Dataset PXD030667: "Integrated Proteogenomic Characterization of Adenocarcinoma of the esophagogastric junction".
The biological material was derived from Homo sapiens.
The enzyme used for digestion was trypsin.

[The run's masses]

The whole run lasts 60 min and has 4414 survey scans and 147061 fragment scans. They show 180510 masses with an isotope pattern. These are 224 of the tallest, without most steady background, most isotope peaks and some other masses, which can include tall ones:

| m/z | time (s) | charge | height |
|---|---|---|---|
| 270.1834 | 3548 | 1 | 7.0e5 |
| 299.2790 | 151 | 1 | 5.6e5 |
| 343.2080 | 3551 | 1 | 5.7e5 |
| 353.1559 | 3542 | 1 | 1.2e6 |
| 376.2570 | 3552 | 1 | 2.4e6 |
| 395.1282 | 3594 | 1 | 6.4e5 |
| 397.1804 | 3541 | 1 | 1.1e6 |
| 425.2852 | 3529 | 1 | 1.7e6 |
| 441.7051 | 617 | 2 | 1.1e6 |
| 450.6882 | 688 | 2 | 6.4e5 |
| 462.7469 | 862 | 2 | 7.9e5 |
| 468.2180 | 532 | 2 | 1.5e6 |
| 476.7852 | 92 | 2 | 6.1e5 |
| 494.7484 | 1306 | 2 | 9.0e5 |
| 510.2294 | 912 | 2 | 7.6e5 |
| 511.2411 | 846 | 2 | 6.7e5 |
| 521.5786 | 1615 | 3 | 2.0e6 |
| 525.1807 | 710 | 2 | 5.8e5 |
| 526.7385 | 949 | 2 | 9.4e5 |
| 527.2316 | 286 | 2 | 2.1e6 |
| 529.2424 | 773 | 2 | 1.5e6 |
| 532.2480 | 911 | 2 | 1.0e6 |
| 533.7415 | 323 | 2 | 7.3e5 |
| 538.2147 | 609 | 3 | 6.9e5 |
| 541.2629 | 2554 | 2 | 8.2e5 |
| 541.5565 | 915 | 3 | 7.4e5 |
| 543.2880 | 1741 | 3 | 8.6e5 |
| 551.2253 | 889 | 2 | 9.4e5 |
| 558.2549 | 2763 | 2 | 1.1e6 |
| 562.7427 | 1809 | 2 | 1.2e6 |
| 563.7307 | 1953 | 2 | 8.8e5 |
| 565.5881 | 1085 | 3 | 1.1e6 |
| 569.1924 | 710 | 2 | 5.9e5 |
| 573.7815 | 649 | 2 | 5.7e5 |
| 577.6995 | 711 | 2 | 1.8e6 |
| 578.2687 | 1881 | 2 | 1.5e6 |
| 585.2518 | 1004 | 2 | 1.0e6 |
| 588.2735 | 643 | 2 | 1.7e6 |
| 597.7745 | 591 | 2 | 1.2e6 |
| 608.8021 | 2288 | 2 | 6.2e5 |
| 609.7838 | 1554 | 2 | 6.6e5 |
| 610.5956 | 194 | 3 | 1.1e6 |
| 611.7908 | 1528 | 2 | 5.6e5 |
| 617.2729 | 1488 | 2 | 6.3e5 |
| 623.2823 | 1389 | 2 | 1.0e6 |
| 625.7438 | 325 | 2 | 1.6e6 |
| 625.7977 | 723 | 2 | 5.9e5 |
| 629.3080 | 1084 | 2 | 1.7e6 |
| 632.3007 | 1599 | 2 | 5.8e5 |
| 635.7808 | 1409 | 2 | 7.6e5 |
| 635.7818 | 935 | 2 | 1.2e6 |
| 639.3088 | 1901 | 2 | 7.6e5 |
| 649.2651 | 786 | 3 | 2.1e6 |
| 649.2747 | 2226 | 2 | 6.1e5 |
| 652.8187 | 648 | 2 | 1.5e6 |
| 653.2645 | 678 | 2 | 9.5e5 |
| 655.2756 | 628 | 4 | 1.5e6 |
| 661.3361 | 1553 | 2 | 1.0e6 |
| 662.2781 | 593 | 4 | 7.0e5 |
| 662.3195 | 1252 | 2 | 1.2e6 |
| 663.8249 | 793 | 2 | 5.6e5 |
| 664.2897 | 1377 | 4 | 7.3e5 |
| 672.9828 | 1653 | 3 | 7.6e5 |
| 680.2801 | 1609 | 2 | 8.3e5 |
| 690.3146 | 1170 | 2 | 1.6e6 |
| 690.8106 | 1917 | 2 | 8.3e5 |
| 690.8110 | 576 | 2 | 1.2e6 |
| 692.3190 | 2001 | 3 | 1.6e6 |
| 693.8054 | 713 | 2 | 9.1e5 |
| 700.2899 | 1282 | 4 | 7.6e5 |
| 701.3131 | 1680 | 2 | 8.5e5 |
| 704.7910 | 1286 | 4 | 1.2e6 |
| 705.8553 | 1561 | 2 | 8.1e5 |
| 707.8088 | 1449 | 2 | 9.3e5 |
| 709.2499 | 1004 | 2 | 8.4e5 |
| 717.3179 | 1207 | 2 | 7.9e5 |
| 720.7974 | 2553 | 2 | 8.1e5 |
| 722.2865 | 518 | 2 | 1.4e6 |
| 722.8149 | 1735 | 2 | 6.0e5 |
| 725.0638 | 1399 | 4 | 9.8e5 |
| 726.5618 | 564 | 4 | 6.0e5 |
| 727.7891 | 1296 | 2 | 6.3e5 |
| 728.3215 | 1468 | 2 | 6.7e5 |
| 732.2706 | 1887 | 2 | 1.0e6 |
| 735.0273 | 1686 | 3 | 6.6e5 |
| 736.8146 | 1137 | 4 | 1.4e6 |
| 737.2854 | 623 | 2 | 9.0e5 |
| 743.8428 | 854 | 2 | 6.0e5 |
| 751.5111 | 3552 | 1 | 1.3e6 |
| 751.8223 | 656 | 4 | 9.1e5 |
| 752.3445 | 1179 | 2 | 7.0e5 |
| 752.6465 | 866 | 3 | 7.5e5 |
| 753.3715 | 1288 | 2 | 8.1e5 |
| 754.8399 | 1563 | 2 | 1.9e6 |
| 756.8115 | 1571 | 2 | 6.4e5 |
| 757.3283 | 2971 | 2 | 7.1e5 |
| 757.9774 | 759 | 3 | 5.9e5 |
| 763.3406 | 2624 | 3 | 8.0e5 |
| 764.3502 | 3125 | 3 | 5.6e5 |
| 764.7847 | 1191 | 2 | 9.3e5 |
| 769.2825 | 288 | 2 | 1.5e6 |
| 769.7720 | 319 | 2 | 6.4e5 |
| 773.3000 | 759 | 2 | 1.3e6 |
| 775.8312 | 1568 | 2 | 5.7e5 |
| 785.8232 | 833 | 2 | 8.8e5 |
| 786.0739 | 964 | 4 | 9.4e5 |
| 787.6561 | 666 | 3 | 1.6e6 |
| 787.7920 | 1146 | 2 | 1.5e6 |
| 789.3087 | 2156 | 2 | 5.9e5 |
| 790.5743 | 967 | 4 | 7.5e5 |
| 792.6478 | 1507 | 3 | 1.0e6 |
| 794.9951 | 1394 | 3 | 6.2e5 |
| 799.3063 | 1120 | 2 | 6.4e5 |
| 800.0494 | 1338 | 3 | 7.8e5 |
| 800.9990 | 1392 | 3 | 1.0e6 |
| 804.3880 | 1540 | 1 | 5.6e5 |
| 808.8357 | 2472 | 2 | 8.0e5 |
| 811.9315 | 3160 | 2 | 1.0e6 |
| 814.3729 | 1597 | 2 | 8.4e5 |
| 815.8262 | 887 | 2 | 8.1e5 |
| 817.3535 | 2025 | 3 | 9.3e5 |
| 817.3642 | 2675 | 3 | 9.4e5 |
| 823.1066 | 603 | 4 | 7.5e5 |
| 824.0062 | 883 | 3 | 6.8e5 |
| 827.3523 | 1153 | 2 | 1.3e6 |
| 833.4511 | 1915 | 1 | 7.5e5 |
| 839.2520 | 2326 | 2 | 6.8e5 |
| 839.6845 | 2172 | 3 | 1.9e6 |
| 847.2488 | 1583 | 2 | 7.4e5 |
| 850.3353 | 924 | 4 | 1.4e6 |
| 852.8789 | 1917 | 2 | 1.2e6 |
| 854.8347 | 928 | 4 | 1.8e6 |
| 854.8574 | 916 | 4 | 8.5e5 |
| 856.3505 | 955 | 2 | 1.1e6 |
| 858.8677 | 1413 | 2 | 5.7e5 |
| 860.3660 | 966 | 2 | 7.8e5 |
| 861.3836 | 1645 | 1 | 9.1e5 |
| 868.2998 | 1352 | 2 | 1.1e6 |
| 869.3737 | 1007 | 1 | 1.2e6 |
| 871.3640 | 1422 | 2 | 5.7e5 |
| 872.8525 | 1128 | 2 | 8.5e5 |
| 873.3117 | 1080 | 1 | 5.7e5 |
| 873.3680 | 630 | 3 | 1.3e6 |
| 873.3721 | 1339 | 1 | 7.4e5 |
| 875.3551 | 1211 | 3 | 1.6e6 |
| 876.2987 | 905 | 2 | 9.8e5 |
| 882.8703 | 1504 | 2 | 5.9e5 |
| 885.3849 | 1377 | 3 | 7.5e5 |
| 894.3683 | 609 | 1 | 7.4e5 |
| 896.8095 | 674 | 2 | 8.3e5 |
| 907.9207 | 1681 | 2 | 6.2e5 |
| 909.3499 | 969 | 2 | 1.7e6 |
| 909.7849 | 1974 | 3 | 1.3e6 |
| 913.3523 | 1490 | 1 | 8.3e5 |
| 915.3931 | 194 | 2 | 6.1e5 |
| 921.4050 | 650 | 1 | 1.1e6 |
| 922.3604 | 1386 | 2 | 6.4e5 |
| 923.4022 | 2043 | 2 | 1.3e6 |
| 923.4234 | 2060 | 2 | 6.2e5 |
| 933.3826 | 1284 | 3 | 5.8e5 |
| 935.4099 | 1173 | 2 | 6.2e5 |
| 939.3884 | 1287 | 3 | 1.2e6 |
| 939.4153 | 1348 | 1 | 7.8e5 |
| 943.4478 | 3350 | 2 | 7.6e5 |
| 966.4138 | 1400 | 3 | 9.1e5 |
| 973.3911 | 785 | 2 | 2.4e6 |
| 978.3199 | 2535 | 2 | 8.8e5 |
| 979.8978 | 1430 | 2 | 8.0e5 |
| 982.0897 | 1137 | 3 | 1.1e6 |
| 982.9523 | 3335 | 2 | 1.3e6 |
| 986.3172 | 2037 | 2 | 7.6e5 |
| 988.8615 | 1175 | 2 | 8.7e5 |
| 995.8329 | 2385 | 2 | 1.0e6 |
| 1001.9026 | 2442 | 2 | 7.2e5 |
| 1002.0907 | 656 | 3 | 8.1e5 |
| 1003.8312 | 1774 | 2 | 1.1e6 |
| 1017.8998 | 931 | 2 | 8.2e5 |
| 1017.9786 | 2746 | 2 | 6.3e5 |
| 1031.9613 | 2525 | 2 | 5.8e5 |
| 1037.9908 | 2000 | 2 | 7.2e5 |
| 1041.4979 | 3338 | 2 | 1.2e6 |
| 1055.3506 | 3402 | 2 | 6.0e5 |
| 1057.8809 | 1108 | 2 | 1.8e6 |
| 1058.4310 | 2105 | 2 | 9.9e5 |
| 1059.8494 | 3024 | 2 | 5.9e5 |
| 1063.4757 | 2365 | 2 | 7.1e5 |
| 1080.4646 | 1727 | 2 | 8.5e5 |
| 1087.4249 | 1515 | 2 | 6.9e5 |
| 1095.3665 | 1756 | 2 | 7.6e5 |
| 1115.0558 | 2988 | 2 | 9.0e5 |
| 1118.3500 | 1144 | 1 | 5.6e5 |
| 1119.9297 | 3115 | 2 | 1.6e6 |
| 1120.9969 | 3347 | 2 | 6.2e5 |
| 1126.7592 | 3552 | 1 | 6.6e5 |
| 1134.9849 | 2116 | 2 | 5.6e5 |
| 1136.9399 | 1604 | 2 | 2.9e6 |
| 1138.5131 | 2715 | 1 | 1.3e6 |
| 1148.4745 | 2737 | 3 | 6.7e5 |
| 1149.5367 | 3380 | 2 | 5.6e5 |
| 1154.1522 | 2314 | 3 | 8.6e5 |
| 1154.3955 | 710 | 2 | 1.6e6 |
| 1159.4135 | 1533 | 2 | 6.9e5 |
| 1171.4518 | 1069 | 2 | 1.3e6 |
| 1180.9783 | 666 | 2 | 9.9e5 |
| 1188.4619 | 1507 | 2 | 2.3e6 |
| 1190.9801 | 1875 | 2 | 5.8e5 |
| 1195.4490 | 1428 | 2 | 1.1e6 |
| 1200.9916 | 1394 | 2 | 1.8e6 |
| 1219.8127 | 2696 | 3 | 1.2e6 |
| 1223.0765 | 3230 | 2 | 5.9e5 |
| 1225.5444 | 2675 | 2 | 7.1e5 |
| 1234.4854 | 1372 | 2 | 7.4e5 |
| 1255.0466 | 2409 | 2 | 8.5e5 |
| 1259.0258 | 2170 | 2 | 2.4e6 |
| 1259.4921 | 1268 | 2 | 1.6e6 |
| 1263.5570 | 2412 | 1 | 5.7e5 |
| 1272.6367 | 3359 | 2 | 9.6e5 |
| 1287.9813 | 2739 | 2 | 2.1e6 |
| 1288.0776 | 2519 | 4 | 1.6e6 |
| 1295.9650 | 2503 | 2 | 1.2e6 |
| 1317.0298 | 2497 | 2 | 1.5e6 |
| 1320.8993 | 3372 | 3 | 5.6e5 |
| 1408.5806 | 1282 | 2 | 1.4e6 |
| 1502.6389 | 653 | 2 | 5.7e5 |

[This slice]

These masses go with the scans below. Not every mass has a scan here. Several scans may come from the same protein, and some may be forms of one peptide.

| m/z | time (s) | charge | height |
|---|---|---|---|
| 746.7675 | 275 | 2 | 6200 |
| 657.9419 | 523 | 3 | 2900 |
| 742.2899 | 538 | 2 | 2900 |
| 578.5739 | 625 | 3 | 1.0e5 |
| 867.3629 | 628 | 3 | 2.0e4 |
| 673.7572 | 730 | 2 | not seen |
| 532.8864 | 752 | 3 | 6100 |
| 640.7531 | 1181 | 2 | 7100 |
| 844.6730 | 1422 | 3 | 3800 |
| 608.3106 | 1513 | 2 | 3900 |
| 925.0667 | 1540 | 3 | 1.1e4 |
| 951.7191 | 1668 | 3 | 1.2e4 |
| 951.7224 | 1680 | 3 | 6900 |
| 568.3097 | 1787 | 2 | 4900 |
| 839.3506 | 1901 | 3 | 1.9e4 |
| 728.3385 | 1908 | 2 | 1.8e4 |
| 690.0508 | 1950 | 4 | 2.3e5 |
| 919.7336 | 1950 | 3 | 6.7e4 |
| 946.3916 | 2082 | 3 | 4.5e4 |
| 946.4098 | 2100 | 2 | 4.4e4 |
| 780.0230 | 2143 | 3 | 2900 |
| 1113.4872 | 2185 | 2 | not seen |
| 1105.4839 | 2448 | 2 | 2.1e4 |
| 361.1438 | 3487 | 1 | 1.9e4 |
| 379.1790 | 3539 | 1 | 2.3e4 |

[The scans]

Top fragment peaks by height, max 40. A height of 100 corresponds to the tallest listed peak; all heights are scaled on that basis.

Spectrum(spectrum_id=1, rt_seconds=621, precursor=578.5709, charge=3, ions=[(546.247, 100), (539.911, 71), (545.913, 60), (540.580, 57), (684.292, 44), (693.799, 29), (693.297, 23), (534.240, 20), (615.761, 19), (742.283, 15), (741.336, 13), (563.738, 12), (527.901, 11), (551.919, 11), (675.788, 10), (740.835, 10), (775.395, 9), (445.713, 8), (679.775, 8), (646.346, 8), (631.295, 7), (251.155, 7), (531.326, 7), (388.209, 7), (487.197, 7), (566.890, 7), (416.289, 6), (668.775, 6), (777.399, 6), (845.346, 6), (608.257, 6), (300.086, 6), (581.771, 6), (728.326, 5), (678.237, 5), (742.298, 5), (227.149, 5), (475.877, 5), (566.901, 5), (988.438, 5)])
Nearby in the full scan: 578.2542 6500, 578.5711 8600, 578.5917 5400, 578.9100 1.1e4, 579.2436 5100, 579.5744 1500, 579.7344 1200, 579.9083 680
Proposed peptide: HLHSS[+79.9663]SDDEDDRLK 35%; HLHS[+79.9663]SSDDEDDRLK 30%; HLHSSS[+79.9663]DDEDDRLK 30%
Fragment matches for the first candidate: 546.247 precursor-H3PO4 3+ iso1, 545.913 precursor-H3PO4 3+, 693.799 y12-H3PO4 2+ iso1, 693.297 y12-H3PO4 2+, 742.283 y12 2+, 775.395 y6, 445.713 y7 2+, 646.346 y5, 631.295 b6-H3PO4, 531.326 y4, 388.209 b3, 988.438 y8-NH3

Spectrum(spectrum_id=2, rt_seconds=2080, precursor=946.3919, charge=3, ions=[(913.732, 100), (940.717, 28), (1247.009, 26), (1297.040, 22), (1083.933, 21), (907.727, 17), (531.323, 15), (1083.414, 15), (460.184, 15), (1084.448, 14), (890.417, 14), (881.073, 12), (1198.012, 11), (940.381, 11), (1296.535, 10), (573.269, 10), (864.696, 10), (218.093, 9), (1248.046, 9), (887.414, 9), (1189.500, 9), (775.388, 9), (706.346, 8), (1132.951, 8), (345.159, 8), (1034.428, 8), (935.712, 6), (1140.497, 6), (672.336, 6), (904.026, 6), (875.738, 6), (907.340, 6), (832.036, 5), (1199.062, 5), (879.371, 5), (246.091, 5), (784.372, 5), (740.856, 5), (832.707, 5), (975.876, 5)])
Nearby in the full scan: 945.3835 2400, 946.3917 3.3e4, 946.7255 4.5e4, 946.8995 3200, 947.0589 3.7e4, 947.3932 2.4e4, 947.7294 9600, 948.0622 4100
Proposed peptide: NMVDLVNTHHLHS[+79.9663]SS[+79.9663]DDEDDRLK 55%; NMVDLVNTHHLHSS[+79.9663]S[+79.9663]DDEDDRLK 25%; NMVDLVNTHHLHS[+79.9663]S[+79.9663]SDDEDDRLK 20%
Fragment matches for the first candidate: 913.732 precursor-H3PO4 3+, 940.717 precursor-NH3 3+, 1247.009 y20 2+, 1297.040 b22-H3PO4 2+, 531.323 y4, 1083.414 y17 2+, 460.184 b4, 890.417 y7, 1198.012 y20-H3PO4 2+, 940.381 precursor-H2O 3+, 1296.535 y21 2+, 573.269 b5, 864.696 y21 3+, 218.093 a2, 887.414 b8, 1189.500 y19 2+, 775.388 y6, 706.346 b12 2+, 1132.951 y18 2+, 345.159 b3, 1034.428 y17-H3PO4 2+, 1140.497 y19-H3PO4 2+, 672.336 b6, 907.340 y14 2+, 246.091 b2, 784.372 b14-H3PO4 2+, 740.856 b13-H3PO4 2+, 975.876 y15 2+

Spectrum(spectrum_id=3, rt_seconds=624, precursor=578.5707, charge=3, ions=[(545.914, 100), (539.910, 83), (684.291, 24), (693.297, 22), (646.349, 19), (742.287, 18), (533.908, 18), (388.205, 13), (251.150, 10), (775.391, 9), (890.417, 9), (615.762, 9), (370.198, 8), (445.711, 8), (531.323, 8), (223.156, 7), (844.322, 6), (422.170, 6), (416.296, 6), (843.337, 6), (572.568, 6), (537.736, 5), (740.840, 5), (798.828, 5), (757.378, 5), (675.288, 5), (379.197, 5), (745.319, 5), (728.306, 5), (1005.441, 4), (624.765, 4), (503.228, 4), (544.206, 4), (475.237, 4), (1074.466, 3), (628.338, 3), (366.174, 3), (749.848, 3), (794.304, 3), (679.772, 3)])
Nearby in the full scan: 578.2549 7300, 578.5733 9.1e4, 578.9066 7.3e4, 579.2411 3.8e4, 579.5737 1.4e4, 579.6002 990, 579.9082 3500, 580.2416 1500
Proposed peptide: HLHSSS[+79.9663]DDEDDRLK 90%; HLHSS[+79.9663]SDDEDDRLK 5%
Fragment matches for the first candidate: 545.914 precursor-H3PO4 3+, 693.297 y12-H3PO4 2+, 646.349 y5, 742.287 y12 2+, 388.205 b3, 251.150 b2, 775.391 y6, 890.417 y7, 370.198 b3-H2O, 445.711 y7 2+, 531.323 y4, 223.156 a2, 416.296 y3, 572.568 precursor-H2O 3+, 537.736 y9-H3PO4 2+, 798.828 y13 2+, 757.378 y6-H2O, 379.197 y6-H2O 2+, 745.319 b13-H3PO4 2+, 1005.441 y8, 624.765 y11-H3PO4 2+, 503.228 y8 2+, 475.237 b4, 1074.466 y9-H3PO4, 628.338 y5-H2O, 794.304 b13 2+

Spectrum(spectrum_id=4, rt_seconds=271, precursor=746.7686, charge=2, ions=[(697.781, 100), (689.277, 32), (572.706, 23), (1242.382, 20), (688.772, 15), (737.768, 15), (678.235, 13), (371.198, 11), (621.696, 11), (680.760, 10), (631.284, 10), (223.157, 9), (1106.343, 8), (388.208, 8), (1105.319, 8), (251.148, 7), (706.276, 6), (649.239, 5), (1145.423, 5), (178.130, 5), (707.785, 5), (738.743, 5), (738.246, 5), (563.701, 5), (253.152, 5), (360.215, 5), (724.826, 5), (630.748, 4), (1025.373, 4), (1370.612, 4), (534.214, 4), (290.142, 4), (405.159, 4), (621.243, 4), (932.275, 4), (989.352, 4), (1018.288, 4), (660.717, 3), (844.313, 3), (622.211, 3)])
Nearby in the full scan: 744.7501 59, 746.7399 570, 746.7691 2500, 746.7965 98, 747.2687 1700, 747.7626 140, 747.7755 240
Relative to scan 3, this peptide measures about 241.17 Da lighter. Recurring here: scan 3's b2 and b3. Shifted by that mass, divided by the ion's charge: that scan's y6 to 534.214 (y4 here), y7 to 649.239 (y5 here), y12 2+ to 621.696 (y10 2+ here), y13 2+ to 678.235 (y11 2+ here).
Proposed peptide: HLHSSS[+79.9663]DDEDDR 55%; HLHSS[+79.9663]SDDEDDR 35%; HLHS[+79.9663]SSDDEDDR 5%
Fragment matches for the first candidate: 697.781 precursor-H3PO4 2+, 572.706 y10-H3PO4 2+, 1242.382 y10, 737.768 precursor-H2O 2+, 678.235 y11 2+, 621.696 y10 2+, 631.284 b6-H3PO4, 223.157 a2, 388.208 b3, 1105.319 y9, 251.148 b2, 649.239 y5, 738.743 precursor-NH3 2+ iso1, 738.246 precursor-NH3 2+, 360.215 a3, 534.214 y4, 290.142 y2, 1018.288 y8, 844.313 b7

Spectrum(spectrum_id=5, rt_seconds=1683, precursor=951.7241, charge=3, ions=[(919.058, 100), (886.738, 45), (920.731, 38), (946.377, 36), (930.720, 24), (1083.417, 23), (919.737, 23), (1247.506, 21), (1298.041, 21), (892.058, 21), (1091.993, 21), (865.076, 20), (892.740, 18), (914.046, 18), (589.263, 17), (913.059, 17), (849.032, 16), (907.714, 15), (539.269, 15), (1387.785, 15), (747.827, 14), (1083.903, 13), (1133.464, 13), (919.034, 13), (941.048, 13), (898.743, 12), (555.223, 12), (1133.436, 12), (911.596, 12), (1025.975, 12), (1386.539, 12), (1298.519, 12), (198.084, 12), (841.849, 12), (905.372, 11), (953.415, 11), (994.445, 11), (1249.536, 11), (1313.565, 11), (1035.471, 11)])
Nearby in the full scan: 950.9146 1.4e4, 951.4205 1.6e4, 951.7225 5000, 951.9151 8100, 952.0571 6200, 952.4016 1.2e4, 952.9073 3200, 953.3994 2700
Proposed peptide: NM[+15.9949]VDLVNTHHLHS[+79.9663]SS[+79.9663]DDEDDRLK 15%; NM[+15.9949]VDLVNTHHLHSS[+79.9663]S[+79.9663]DDEDDRLK 15%; NM[+15.9949]VDLVNTHHLHS[+79.9663]S[+79.9663]SDDEDDRLK 15%; NM[+15.9949]VDLVNT[+79.9663]HHLHSSS[+79.9663]DDEDDRLK 5%
Fragment matches for the first candidate: 919.058 precursor-H3PO4 3+, 1083.417 y17 2+, 589.263 b5

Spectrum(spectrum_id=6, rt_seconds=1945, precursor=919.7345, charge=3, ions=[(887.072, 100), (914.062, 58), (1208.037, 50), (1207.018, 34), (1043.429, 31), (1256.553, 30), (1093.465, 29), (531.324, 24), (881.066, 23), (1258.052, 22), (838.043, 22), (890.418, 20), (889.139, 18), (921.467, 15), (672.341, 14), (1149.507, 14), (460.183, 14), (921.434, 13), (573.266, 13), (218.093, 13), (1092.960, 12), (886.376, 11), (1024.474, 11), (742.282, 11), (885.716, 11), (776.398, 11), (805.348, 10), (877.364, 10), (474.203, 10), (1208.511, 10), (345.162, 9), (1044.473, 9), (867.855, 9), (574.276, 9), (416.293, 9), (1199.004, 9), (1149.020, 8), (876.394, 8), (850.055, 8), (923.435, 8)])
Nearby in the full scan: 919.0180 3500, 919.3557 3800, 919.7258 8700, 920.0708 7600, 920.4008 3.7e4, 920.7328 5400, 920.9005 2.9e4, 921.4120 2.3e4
Proposed peptide: NMVDLVNTHHLHS[+79.9663]SSDDEDDRLK 30%; NMVDLVNTHHLHSS[+79.9663]SDDEDDRLK 30%; NMVDLVNTHHLHSSS[+79.9663]DDEDDRLK 30%
Fragment matches for the first candidate: 887.072 precursor-H3PO4 3+, 914.062 precursor-NH3 3+, 1207.018 y20 2+, 1043.429 y17 2+, 1256.553 y21 2+, 1093.465 y18 2+ iso1, 531.324 y4, 838.043 y21 3+, 890.418 y7, 672.341 b6, 1149.507 y19 2+, 460.183 b4, 573.266 b5, 218.093 a2, 1092.960 y18 2+, 1024.474 b9, 742.282 y12 2+, 345.162 b3, 867.855 b15-H2O 2+, 416.293 y3

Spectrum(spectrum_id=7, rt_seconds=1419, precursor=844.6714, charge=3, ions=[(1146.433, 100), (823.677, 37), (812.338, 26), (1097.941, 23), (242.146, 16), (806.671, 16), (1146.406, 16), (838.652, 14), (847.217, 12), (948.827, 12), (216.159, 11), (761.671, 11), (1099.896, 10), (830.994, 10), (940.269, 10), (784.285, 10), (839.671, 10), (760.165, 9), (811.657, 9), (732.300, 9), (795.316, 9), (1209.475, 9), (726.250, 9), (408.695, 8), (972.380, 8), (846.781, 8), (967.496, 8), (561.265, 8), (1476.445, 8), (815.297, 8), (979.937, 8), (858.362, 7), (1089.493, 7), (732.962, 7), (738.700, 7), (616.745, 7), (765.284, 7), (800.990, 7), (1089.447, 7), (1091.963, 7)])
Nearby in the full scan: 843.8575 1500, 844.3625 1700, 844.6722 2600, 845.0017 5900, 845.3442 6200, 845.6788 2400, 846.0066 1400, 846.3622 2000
Proposed peptide: NM[+15.9949]VDLVNTHHLHS[+79.9663]SSDDEDDR 25%; NM[+15.9949]VDLVNTHHLHSS[+79.9663]SDDEDDR 20%; NM[+15.9949]VDLVNTHHLHSSS[+79.9663]DDEDDR 15%
Fragment matches for the first candidate: 1209.475 y20 2+, 972.380 y16 2+, 815.297 y13 2+, 979.937 y17-H3PO4 2+

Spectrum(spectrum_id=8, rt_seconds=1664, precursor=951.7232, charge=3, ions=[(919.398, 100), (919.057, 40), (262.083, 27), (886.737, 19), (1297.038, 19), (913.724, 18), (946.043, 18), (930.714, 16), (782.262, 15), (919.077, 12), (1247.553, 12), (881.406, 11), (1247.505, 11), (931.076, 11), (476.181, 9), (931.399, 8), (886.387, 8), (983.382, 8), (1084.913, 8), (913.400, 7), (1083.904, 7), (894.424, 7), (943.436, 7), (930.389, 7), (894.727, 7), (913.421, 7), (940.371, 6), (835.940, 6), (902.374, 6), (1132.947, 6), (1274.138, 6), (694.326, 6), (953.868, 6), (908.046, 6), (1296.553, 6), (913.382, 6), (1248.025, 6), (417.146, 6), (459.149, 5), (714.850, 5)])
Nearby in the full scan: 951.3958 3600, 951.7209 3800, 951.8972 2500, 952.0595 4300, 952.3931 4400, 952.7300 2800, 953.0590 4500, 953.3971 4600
Proposed peptide: NM[+15.9949]VDLVNTHHLHS[+79.9663]SS[+79.9663]DDEDDRLK 20%; NM[+15.9949]VDLVNTHHLHSS[+79.9663]S[+79.9663]DDEDDRLK 20%; NM[+15.9949]VDLVNTHHLHS[+79.9663]S[+79.9663]SDDEDDRLK 15%
Fragment matches for the first candidate: 919.398 precursor-H3PO4 3+ iso1, 919.057 precursor-H3PO4 3+, 262.083 b2, 946.043 precursor-NH3 3+, 782.262 y12 2+, 1247.553 y21-H3PO4 2+, 476.181 b4, 886.387 b8-NH3, 930.389 precursor-CH4SO 3+, 1132.947 y18 2+, 1296.553 y21 2+, 459.149 b4-NH3

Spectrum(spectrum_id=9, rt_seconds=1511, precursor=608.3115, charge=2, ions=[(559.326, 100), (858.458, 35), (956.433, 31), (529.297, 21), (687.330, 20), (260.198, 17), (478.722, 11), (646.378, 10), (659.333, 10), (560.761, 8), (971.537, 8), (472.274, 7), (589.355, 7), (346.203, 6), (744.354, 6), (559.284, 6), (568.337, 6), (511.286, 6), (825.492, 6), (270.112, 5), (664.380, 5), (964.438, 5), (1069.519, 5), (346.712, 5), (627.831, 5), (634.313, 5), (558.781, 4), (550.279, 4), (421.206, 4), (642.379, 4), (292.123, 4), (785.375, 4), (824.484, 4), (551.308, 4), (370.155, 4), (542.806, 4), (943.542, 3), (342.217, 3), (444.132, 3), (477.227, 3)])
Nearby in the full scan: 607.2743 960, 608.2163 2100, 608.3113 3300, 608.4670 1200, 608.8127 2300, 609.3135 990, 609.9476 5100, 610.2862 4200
Proposed peptide: RHS[+79.9663]LIGPDIK 99%
Fragment matches: 559.326 precursor-H3PO4 2+, 858.458 b8-H3PO4, 956.433 b8, 529.297 y5, 687.330 b5, 260.198 y2, 478.722 b8 2+, 646.378 b6-H3PO4, 971.537 b9-H3PO4, 472.274 y4, 589.355 b5-H3PO4, 744.354 b6, 511.286 y5-H2O, 1069.519 b9, 421.206 b7 2+, 642.379 y6, 824.484 y8-H3PO4, 444.132 b3-NH3

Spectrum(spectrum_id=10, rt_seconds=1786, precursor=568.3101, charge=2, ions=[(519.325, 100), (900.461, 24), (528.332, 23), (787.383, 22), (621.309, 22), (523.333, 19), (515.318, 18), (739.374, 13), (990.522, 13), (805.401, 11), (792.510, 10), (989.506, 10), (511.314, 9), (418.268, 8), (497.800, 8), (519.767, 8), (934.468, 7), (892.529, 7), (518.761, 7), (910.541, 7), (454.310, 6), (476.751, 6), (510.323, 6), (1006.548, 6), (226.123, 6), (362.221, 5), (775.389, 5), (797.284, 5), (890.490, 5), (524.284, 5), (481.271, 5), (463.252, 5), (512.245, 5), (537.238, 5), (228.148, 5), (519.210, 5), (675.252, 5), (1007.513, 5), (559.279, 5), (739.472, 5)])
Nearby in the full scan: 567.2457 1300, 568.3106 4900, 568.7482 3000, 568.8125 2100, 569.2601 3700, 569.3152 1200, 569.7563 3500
Proposed peptide: ALIRS[+79.9663]PSLAK 99%
Fragment matches: 519.325 precursor-H3PO4 2+, 900.461 b8-H2O, 787.383 b7-H2O, 621.309 b5, 523.333 b5-H3PO4, 515.318 y5, 805.401 b7, 989.506 b9, 418.268 y4, 934.468 y8-NH3, 454.310 b4, 524.284 y9-NH3 2+

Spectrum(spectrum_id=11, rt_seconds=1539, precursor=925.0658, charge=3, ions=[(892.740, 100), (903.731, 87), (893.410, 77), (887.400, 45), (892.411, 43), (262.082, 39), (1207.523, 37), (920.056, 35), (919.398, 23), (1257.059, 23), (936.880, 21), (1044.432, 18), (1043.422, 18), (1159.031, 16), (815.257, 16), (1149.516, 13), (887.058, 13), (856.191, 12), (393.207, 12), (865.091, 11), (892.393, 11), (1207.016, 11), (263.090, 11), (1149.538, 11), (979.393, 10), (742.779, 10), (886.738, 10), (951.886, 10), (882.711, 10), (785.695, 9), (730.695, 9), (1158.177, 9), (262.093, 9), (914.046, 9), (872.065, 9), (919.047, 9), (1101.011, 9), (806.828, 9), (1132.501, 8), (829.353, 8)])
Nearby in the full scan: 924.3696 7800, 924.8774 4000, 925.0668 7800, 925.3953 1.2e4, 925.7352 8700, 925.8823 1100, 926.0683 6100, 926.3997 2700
Proposed peptide: NM[+15.9949]VDLVNTHHLHSSS[+79.9663]DDEDDRLK 20%; NM[+15.9949]VDLVNTHHLHS[+79.9663]SSDDEDDRLK 20%; NM[+15.9949]VDLVNTHHLHSS[+79.9663]SDDEDDRLK 15%
Fragment matches for the first candidate: 892.740 precursor-H3PO4 3+ iso1, 903.731 precursor-CH4SO 3+, 893.410 b16-H3PO4 2+, 892.411 precursor-H3PO4 3+, 262.082 b2, 919.398 precursor-NH3 3+, 1043.422 y17 2+, 1149.516 y19 2+, 887.058 y22 3+, 1207.016 y20 2+, 919.047 precursor-H2O 3+

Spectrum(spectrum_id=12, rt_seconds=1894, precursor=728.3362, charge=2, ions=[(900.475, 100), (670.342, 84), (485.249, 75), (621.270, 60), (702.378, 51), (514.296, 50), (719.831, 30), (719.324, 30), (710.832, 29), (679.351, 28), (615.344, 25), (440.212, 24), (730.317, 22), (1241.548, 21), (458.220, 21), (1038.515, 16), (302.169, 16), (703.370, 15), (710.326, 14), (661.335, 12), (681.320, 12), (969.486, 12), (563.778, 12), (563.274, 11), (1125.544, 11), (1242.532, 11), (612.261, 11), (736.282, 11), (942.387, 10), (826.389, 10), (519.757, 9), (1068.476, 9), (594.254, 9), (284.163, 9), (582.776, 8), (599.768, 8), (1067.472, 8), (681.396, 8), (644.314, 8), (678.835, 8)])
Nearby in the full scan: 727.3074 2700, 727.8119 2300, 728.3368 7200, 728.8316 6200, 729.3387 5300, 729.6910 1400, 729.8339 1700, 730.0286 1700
Proposed peptide: TLSSS[+79.9663]PTSTPELR 99%
Fragment matches: 900.475 y8, 485.249 y9-H3PO4 2+, 621.270 y11 2+, 702.378 y6, 514.296 y4, 719.831 precursor-NH3 2+, 719.324 precursor-H2O 2+, 679.351 precursor-H3PO4 2+, 615.344 y5, 1241.548 y11, 458.220 b5-H3PO4, 302.169 b3, 969.486 y9-H3PO4, 612.261 y11-H2O 2+, 736.282 b7-H2O, 942.387 b9, 1068.476 y9 iso1, 284.163 b3-H2O, 1067.472 y9

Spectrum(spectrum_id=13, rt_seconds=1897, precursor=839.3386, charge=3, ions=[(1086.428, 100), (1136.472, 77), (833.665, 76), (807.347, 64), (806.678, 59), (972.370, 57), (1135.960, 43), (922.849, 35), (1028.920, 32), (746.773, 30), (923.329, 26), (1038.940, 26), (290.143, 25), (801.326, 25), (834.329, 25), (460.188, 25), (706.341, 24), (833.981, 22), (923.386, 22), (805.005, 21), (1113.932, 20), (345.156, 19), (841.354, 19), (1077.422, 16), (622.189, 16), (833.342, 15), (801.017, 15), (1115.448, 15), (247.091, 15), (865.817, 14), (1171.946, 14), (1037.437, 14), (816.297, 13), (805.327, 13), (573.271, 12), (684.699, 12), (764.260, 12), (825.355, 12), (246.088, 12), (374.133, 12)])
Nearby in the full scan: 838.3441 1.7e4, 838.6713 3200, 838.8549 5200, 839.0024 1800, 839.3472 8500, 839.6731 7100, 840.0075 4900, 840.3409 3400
Proposed peptide: NMVDLVNTHHLHSSS[+79.9663]DDEDDR 45%; NMVDLVNTHHLHS[+79.9663]SSDDEDDR 25%; NMVDLVNTHHLHSS[+79.9663]SDDEDDR 25%
Fragment matches for the first candidate: 1086.428 y18 2+, 833.665 precursor-NH3 3+, 806.678 precursor-H3PO4 3+, 972.370 y16 2+, 1135.960 y19 2+, 922.849 y15 2+, 1028.920 y17 2+, 746.773 y12 2+, 290.143 y2, 801.326 y20 3+, 460.188 b4, 706.341 b12 2+, 923.386 y16-H3PO4 2+, 1113.932 b19 2+, 345.156 b3, 1077.422 y18-H2O 2+, 833.342 precursor-H2O 3+, 865.817 y14 2+, 1037.437 y18-H3PO4 2+, 573.271 b5, 764.260 y6, 246.088 b2

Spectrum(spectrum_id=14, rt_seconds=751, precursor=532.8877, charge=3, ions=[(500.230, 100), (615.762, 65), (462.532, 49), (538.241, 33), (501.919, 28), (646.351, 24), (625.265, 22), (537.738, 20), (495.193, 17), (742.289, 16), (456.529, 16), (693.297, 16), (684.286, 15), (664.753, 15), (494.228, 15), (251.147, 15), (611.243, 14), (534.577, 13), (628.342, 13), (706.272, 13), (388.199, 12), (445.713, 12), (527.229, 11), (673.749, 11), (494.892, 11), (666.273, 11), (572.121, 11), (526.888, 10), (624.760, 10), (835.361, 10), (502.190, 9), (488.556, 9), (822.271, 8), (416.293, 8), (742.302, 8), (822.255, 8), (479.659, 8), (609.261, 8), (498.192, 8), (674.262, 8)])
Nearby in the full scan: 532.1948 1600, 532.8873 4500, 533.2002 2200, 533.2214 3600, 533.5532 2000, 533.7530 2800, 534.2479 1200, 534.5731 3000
Relative to scan 3, the neutral mass is about 137.05 Da lighter. The peaks in common include that scan's y3, y5, y7 2+ and y12 2+.
Proposed peptide: LHSSS[+79.9663]DDEDDRLK 80%; LHS[+79.9663]SSDDEDDRLK 10%; LHSS[+79.9663]SDDEDDRLK 10%
Fragment matches for the first candidate: 500.230 precursor-H3PO4 3+, 646.351 y5, 537.738 y9-H3PO4 2+, 495.193 y12 3+, 742.289 y12 2+, 693.297 y12-H3PO4 2+, 664.753 y11-H2O 2+, 494.228 b5-H3PO4, 251.147 b2, 628.342 y5-H2O, 388.199 y6 2+, 445.713 y7 2+, 673.749 y11 2+, 526.888 precursor-H2O 3+, 624.760 y11-H3PO4 2+, 822.271 b7, 416.293 y3, 609.261 b6-H3PO4

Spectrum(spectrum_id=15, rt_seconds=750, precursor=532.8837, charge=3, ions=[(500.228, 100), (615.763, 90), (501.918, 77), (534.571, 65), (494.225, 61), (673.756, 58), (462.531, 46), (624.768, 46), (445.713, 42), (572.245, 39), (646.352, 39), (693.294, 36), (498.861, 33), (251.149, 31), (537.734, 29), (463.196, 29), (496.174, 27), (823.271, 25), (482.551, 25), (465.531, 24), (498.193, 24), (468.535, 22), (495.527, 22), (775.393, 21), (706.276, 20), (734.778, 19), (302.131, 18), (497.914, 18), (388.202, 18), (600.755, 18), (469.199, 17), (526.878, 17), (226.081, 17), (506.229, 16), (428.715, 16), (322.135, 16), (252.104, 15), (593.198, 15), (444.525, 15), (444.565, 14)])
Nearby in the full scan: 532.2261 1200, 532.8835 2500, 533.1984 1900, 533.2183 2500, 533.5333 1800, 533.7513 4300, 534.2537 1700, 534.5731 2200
Proposed peptide: LHSSS[+79.9663]DDEDDRLK 45%; LHS[+79.9663]SSDDEDDRLK 20%; LHSS[+79.9663]SDDEDDRLK 10%
Fragment matches for the first candidate: 500.228 precursor-H3PO4 3+, 494.225 y8-H2O 2+, 673.756 y11 2+, 624.768 y11-H3PO4 2+, 445.713 y7 2+, 646.352 y5, 693.294 y12-H3PO4 2+, 251.149 b2, 537.734 y9-H3PO4 2+, 775.393 y6, 388.202 y6 2+, 526.878 precursor-H2O 3+

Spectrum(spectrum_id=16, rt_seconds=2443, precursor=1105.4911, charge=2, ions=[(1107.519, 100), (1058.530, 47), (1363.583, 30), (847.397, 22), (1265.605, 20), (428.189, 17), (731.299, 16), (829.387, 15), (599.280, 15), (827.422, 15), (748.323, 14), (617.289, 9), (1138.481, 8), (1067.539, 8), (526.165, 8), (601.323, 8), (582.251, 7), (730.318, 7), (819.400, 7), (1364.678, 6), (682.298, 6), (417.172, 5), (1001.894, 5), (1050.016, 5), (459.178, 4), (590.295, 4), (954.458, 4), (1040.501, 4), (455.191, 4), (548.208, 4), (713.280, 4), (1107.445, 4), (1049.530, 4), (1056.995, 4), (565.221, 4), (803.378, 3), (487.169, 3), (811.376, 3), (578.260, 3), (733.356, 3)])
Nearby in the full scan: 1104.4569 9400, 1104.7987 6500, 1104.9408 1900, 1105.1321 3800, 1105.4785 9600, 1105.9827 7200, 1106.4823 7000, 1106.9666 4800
Proposed peptide: NSSQSLMVPQSGS[+79.9663]PEPESIR 80%; NSSQSLMVPQS[+79.9663]GSPEPESIR 10%
Fragment matches for the first candidate: 1363.583 y12, 847.397 b8, 1265.605 y12-H3PO4, 731.299 b7-NH3, 829.387 b8-H2O, 599.280 b6-H2O, 827.422 y7, 748.323 b7, 617.289 b6, 1138.481 y10, 601.323 y5, 730.318 b7-H2O, 819.400 a8, 1364.678 y13-H3PO4, 682.298 y12 2+, 417.172 b4, 1040.501 y10-H3PO4

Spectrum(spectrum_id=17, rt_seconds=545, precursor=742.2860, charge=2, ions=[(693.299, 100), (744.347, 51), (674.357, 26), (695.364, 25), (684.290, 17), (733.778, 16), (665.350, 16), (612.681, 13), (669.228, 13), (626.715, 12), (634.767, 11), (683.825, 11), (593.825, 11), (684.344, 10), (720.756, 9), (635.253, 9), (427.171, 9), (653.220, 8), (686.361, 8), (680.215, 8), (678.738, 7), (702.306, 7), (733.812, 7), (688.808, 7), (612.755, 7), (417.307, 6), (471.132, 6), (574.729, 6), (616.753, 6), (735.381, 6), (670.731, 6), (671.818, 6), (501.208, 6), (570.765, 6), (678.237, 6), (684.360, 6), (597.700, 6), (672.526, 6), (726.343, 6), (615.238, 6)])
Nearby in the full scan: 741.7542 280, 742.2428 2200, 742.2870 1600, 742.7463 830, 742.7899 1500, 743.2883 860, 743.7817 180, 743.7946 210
Proposed peptide: unidentified

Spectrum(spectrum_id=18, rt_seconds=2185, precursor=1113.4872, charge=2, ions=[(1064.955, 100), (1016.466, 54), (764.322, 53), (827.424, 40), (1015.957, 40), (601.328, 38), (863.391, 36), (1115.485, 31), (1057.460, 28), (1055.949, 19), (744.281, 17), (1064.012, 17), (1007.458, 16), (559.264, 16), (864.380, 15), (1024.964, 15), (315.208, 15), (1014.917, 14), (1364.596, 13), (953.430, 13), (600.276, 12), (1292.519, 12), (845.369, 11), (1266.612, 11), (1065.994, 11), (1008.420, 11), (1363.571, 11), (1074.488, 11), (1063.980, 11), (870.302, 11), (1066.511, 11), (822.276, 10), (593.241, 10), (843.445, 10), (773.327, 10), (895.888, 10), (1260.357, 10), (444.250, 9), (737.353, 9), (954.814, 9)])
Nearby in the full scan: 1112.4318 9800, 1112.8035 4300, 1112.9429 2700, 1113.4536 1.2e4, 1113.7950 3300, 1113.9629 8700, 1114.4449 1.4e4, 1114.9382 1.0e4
Proposed peptide: NSSQSLM[+15.9949]VPQSGS[+79.9663]PEPESIR 55%; NSSQSLM[+15.9949]VPQS[+79.9663]GSPEPESIR 5%
Fragment matches for the first candidate: 764.322 b7, 827.424 y7, 601.328 y5, 863.391 b8

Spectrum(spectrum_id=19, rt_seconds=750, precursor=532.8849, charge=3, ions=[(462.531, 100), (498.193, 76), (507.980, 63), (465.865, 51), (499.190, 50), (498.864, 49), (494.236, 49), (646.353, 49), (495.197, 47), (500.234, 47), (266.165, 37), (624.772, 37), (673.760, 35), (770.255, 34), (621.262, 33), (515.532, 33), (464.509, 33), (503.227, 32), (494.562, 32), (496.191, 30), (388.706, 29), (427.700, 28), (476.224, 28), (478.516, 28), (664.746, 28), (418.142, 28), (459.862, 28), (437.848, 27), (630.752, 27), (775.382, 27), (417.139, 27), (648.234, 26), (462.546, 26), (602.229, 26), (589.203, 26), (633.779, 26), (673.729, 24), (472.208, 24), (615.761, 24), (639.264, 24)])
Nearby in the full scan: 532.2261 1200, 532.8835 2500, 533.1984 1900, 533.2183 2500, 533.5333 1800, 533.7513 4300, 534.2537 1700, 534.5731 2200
Relative to scan 3, the neutral mass is about 137.06 Da lighter. Shared peaks include scan 3's y5, y6 and y8 2+. Shifted by that mass, divided by the ion's charge: that scan's y12 2+ to 673.760 (y11 2+ here).
Proposed peptide: LHS[+79.9663]SSDDEDDRLK 55%; LHSSS[+79.9663]DDEDDRLK 25%; LHSS[+79.9663]SDDEDDRLK 15%
Fragment matches for the first candidate: 494.236 b5-H3PO4, 646.353 y5, 500.234 precursor-H3PO4 3+, 266.165 y4 2+, 624.772 y11-H3PO4 2+, 673.760 y11 2+, 503.227 y8 2+, 664.746 y11-H2O 2+, 418.142 b3, 775.382 y6

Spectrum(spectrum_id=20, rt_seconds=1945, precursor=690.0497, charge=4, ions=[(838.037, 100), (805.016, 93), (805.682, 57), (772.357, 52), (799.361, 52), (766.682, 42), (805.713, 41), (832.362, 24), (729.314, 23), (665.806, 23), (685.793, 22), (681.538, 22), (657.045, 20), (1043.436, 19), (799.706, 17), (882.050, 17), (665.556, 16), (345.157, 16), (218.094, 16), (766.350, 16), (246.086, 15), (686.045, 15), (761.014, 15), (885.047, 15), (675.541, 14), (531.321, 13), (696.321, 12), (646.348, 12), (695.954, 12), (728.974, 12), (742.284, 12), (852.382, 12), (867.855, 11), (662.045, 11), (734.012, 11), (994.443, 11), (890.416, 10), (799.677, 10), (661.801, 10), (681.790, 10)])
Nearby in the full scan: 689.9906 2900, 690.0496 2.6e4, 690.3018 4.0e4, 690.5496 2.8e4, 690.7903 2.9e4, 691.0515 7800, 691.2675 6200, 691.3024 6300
Proposed peptide: NMVDLVNTHHLHSS[+79.9663]SDDEDDRLK 30%; NMVDLVNTHHLHSSS[+79.9663]DDEDDRLK 30%; NMVDLVNTHHLHS[+79.9663]SSDDEDDRLK 30%
Fragment matches for the first candidate: 838.037 y21 3+, 805.016 y20 3+, 729.314 y18 3+ iso1, 665.806 precursor-H3PO4 4+ iso1, 685.793 precursor-NH3 4+, 1043.436 y17 2+, 665.556 precursor-H3PO4 4+, 345.157 b3, 218.094 a2, 246.086 b2, 686.045 precursor-NH3 4+ iso1, 531.321 y4, 646.348 y5, 695.954 y17 3+, 728.974 y18 3+, 742.284 y12 2+, 994.443 y17-H3PO4 2+, 890.416 y7

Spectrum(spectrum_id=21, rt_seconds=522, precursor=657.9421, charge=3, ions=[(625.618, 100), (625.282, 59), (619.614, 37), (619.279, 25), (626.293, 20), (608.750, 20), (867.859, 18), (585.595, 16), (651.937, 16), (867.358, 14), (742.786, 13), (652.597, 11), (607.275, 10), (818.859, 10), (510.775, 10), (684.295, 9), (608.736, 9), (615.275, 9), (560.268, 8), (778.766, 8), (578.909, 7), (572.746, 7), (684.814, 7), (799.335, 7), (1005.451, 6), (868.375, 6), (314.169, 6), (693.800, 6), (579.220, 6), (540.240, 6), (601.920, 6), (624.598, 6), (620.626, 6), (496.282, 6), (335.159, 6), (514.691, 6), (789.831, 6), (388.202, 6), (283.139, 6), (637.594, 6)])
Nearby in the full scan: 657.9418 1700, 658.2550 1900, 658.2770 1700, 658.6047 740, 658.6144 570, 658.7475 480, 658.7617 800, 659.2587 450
Proposed peptide: THHLHS[+79.9663]SSDDEDDRLK 15%; THHLHSSS[+79.9663]DDEDDRLK 10%; THHLHSS[+79.9663]SDDEDDRLK 5%
Fragment matches for the first candidate: 625.618 precursor-H3PO4 3+ iso1, 625.282 precursor-H3PO4 3+, 867.859 y14 2+ iso1, 651.937 precursor-H2O 3+, 867.358 y14 2+, 778.766 b13 2+, 1005.451 y8, 789.831 y13-H2O 2+, 388.202 y6 2+

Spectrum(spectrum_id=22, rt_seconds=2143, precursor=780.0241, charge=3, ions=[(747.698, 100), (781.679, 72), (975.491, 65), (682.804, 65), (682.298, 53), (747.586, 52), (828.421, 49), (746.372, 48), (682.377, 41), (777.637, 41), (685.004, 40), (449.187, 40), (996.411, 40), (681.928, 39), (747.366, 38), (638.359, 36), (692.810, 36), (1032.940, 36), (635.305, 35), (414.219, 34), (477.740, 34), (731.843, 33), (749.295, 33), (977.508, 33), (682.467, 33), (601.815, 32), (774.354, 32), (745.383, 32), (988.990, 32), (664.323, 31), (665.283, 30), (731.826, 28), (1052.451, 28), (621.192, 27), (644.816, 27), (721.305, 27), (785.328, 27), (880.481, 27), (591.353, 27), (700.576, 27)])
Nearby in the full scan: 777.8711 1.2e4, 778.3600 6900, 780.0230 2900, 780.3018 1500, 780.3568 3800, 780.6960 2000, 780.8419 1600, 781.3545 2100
Proposed peptide: KNSSQSLMVPQSGS[+79.9663]PEPESIR 45%; KNSSQSLMVPQS[+79.9663]GSPEPESIR 10%
Fragment matches for the first candidate: 975.491 b9, 682.804 y12 2+ iso1, 682.298 y12 2+, 747.366 precursor-H3PO4 3+, 414.219 y7 2+, 774.354 precursor-NH3 3+, 745.383 b7, 664.323 b13-NH3 2+, 731.826 y13 2+

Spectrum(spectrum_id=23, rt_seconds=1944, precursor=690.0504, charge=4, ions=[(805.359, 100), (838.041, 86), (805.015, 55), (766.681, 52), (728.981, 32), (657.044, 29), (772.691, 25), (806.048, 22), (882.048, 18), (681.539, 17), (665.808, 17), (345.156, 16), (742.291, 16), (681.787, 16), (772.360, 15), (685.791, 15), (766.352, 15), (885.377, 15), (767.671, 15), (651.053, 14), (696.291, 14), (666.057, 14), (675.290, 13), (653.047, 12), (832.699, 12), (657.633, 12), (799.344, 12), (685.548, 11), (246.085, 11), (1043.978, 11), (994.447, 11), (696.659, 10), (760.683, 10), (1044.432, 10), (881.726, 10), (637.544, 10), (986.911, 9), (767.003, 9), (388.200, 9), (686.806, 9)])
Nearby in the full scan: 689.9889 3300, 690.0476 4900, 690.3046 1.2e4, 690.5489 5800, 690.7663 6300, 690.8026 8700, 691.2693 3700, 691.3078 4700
Proposed peptide: NMVDLVNTHHLHSSS[+79.9663]DDEDDRLK 30%; NMVDLVNTHHLHSS[+79.9663]SDDEDDRLK 30%; NMVDLVNTHHLHS[+79.9663]SSDDEDDRLK 25%
Fragment matches for the first candidate: 838.041 y21 3+, 805.015 y20 3+, 766.681 y19 3+, 728.981 y18 3+, 345.156 b3, 742.291 y12 2+, 685.791 precursor-NH3 4+, 685.548 precursor-H2O 4+, 1043.978 y18-H3PO4 2+, 994.447 y17-H3PO4 2+, 881.726 y22 3+, 388.200 y6 2+

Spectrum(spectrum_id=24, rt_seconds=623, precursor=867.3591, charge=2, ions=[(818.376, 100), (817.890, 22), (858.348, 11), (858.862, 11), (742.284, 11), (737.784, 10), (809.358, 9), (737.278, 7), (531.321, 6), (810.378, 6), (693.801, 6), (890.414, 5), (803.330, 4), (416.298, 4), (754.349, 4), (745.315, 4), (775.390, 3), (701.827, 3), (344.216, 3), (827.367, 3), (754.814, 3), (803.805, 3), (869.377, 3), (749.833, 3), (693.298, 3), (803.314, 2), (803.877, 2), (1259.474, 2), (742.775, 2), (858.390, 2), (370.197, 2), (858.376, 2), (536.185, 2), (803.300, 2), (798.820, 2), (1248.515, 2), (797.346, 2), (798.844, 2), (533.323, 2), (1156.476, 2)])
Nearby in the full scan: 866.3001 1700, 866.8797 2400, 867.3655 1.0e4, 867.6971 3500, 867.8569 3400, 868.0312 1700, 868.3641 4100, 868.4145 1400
Proposed peptide: HLHSS[+79.9663]SDDEDDRLK 50%; HLHSSS[+79.9663]DDEDDRLK 45%
Fragment matches for the first candidate: 818.376 precursor-H3PO4 2+, 858.348 precursor-H2O 2+, 742.284 y12 2+, 531.321 y4, 890.414 y7, 416.298 y3, 745.315 b13-H3PO4 2+, 775.390 y6, 749.833 y13-H3PO4 2+, 693.298 y12-H3PO4 2+, 1259.474 y10, 370.197 b3-H2O, 798.820 y13 2+, 1248.515 y11-H3PO4

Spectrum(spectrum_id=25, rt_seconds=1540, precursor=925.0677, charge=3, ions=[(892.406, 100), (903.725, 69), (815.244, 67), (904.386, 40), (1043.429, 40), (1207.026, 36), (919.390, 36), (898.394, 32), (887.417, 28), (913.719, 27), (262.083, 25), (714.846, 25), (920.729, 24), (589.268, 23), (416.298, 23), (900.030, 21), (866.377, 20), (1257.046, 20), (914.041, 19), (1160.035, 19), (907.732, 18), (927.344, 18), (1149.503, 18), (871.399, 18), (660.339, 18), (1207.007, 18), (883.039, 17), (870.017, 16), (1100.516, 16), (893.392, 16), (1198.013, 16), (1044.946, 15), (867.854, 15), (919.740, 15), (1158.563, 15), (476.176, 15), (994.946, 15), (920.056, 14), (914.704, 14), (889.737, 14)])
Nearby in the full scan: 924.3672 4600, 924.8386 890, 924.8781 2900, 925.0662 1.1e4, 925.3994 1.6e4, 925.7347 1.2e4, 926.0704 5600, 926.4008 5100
Proposed peptide: NM[+15.9949]VDLVNTHHLHS[+79.9663]SSDDEDDRLK 30%; NM[+15.9949]VDLVNTHHLHSSS[+79.9663]DDEDDRLK 30%; NM[+15.9949]VDLVNTHHLHSS[+79.9663]SDDEDDRLK 25%
Fragment matches for the first candidate: 892.406 precursor-H3PO4 3+, 903.725 precursor-CH4SO 3+, 1043.429 y17 2+, 1207.026 y20 2+, 919.390 precursor-NH3 3+, 262.083 b2, 589.268 b5, 416.298 y3, 1149.503 y19 2+, 1100.516 y19-H3PO4 2+, 893.392 b16-H3PO4 2+, 1198.013 y20-H2O 2+, 476.176 b4

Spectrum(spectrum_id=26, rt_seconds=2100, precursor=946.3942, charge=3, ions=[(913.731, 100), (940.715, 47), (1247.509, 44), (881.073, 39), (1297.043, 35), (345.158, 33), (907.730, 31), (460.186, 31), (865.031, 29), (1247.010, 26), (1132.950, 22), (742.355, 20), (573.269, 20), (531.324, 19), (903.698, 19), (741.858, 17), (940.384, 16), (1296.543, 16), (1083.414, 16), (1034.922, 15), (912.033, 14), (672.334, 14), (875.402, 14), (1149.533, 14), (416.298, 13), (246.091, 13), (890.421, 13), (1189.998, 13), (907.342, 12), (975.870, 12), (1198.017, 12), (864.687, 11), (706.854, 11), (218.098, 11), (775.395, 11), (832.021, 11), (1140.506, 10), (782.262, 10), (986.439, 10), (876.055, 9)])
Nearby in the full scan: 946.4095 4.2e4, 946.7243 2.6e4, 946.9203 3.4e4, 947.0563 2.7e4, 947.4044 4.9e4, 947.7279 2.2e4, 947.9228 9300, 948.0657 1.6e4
Proposed peptide: NMVDLVNTHHLHS[+79.9663]S[+79.9663]SDDEDDRLK 35%; NMVDLVNTHHLHS[+79.9663]SS[+79.9663]DDEDDRLK 35%; NMVDLVNTHHLHSS[+79.9663]S[+79.9663]DDEDDRLK 30%
Fragment matches for the first candidate: 913.731 precursor-H3PO4 3+, 940.715 precursor-NH3 3+, 1247.509 y20 2+ iso1, 1297.043 b22-H3PO4 2+, 345.158 b3, 460.186 b4, 1247.010 y20 2+, 1132.950 y18 2+, 573.269 b5, 531.324 y4, 940.384 precursor-H2O 3+, 1296.543 y21 2+, 1083.414 y17 2+, 672.334 b6, 416.298 y3, 246.091 b2, 890.421 y7, 907.342 y14 2+, 975.870 y15 2+, 1198.017 y20-H3PO4 2+, 218.098 a2, 775.395 y6, 1140.506 y19-H3PO4 2+

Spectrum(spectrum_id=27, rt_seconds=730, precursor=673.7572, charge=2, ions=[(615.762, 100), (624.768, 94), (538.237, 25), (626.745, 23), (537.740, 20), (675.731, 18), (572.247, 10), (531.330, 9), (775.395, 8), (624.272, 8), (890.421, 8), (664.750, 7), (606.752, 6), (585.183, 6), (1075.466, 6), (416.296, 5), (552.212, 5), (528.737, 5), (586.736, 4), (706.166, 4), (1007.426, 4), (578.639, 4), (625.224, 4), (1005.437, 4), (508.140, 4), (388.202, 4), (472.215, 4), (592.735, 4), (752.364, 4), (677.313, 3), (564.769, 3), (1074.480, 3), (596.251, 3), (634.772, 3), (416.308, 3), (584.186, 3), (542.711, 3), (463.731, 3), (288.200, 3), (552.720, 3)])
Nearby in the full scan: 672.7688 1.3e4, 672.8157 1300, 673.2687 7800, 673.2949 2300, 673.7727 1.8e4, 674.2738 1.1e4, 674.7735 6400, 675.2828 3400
Relative to scan 3, the neutral mass is about 387.19 Da lighter. Recurring here: scan 3's y3, y4, y6, y7 and y8.
Proposed peptide: SSS[+79.9663]DDEDDRLK 95%
Fragment matches: 624.768 precursor-H3PO4 2+, 538.237 y9-H3PO4 2+ iso1, 537.740 y9-H3PO4 2+, 531.330 y4, 775.395 y6, 890.421 y7, 664.750 precursor-H2O 2+, 416.296 y3, 586.736 y9 2+, 1005.437 y8, 388.202 y6 2+, 1074.480 y9-H3PO4

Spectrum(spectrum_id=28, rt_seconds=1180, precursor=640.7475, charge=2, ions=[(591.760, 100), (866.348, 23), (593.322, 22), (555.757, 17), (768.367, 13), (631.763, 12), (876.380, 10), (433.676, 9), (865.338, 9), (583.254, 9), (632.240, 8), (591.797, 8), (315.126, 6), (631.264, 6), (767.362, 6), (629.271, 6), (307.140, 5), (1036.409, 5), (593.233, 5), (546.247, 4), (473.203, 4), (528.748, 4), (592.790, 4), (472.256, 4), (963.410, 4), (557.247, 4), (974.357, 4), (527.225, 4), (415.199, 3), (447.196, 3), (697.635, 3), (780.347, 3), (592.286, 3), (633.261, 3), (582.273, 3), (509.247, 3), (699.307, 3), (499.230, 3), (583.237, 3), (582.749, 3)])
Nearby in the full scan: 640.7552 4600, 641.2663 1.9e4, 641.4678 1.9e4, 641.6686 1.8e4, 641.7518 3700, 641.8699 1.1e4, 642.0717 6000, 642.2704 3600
Proposed peptide: no peptide assigned

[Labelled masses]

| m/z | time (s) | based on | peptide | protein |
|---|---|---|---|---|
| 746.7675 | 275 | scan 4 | HLHSSS[+79.9663]DDEDDR (site uncertain) | PPP6R1 |
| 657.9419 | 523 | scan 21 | THHLHS[+79.9663]SSDDEDDRLK (only a guess) | PPP6R1, if the peptide is right |
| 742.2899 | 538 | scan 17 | unassigned | - |
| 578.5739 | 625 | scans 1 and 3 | HLHSSS[+79.9663]DDEDDRLK (site uncertain) | PPP6R1 |
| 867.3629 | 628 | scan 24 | HLHSS[+79.9663]SDDEDDRLK (site uncertain) | PPP6R1 |
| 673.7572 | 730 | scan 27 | SSS[+79.9663]DDEDDRLK | PPP6R1 |
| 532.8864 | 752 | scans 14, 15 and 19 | LHSSS[+79.9663]DDEDDRLK (site uncertain) | PPP6R1 |
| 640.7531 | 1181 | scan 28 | unassigned | - |
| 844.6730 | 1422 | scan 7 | NM[+15.9949]VDLVNTHHLHS[+79.9663]SSDDEDDR (only a guess) | PPP6R1, if the peptide is right |
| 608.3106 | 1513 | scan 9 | RHS[+79.9663]LIGPDIK | MPDZ |
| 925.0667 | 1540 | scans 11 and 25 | NM[+15.9949]VDLVNTHHLHS[+79.9663]SSDDEDDRLK (site uncertain) | PPP6R1 |
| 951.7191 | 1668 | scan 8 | NM[+15.9949]VDLVNTHHLHS[+79.9663]SS[+79.9663]DDEDDRLK (only a guess) | PPP6R1, if the peptide is right |
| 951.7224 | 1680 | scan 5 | NM[+15.9949]VDLVNTHHLHS[+79.9663]SS[+79.9663]DDEDDRLK (only a guess) | PPP6R1, if the peptide is right |
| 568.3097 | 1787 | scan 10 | ALIRS[+79.9663]PSLAK | LDLRAP1 |
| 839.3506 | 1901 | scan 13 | NMVDLVNTHHLHSSS[+79.9663]DDEDDR (site uncertain) | PPP6R1 |
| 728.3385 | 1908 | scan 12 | TLSSS[+79.9663]PTSTPELR | MPDZ |
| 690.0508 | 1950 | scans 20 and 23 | NMVDLVNTHHLHSSS[+79.9663]DDEDDRLK (site uncertain) | PPP6R1 |
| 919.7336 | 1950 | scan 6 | NMVDLVNTHHLHS[+79.9663]SSDDEDDRLK (site uncertain) | PPP6R1 |
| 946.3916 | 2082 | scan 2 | NMVDLVNTHHLHS[+79.9663]SS[+79.9663]DDEDDRLK (site uncertain) | PPP6R1 |
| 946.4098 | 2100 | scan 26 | NMVDLVNTHHLHS[+79.9663]S[+79.9663]SDDEDDRLK (site uncertain) | PPP6R1 |
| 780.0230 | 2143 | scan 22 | KNSSQSLMVPQSGS[+79.9663]PEPESIR (only a guess) | MPDZ, if the peptide is right |
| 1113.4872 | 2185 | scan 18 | NSSQSLM[+15.9949]VPQSGS[+79.9663]PEPESIR (uncertain) | MPDZ, if the peptide is right |
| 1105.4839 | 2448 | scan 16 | NSSQSLMVPQSGS[+79.9663]PEPESIR (site uncertain) | MPDZ |
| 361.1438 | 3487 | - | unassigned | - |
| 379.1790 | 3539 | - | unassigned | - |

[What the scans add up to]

- Scans 1, 2, 3, 4, 6, 13, 14, 19, 20, 23, 24, 25, 26 and 27: 6 peptides of Serine/threonine-protein phosphatase 6 regulatory subunit 1 (PPP6R1, Q9UPN7). These scans cover residues 517-539 of its 881 residues. Scans 5, 7, 8, 11, 15 and 21 may belong here too.
- Scans 9, 12 and 16: 3 peptides of Multiple PDZ domain protein (MPDZ, O75970). These scans cover residues 350-362, 1076-1085 and 1583-1602 of its 2070 residues. Scans 18 and 22 may belong here too.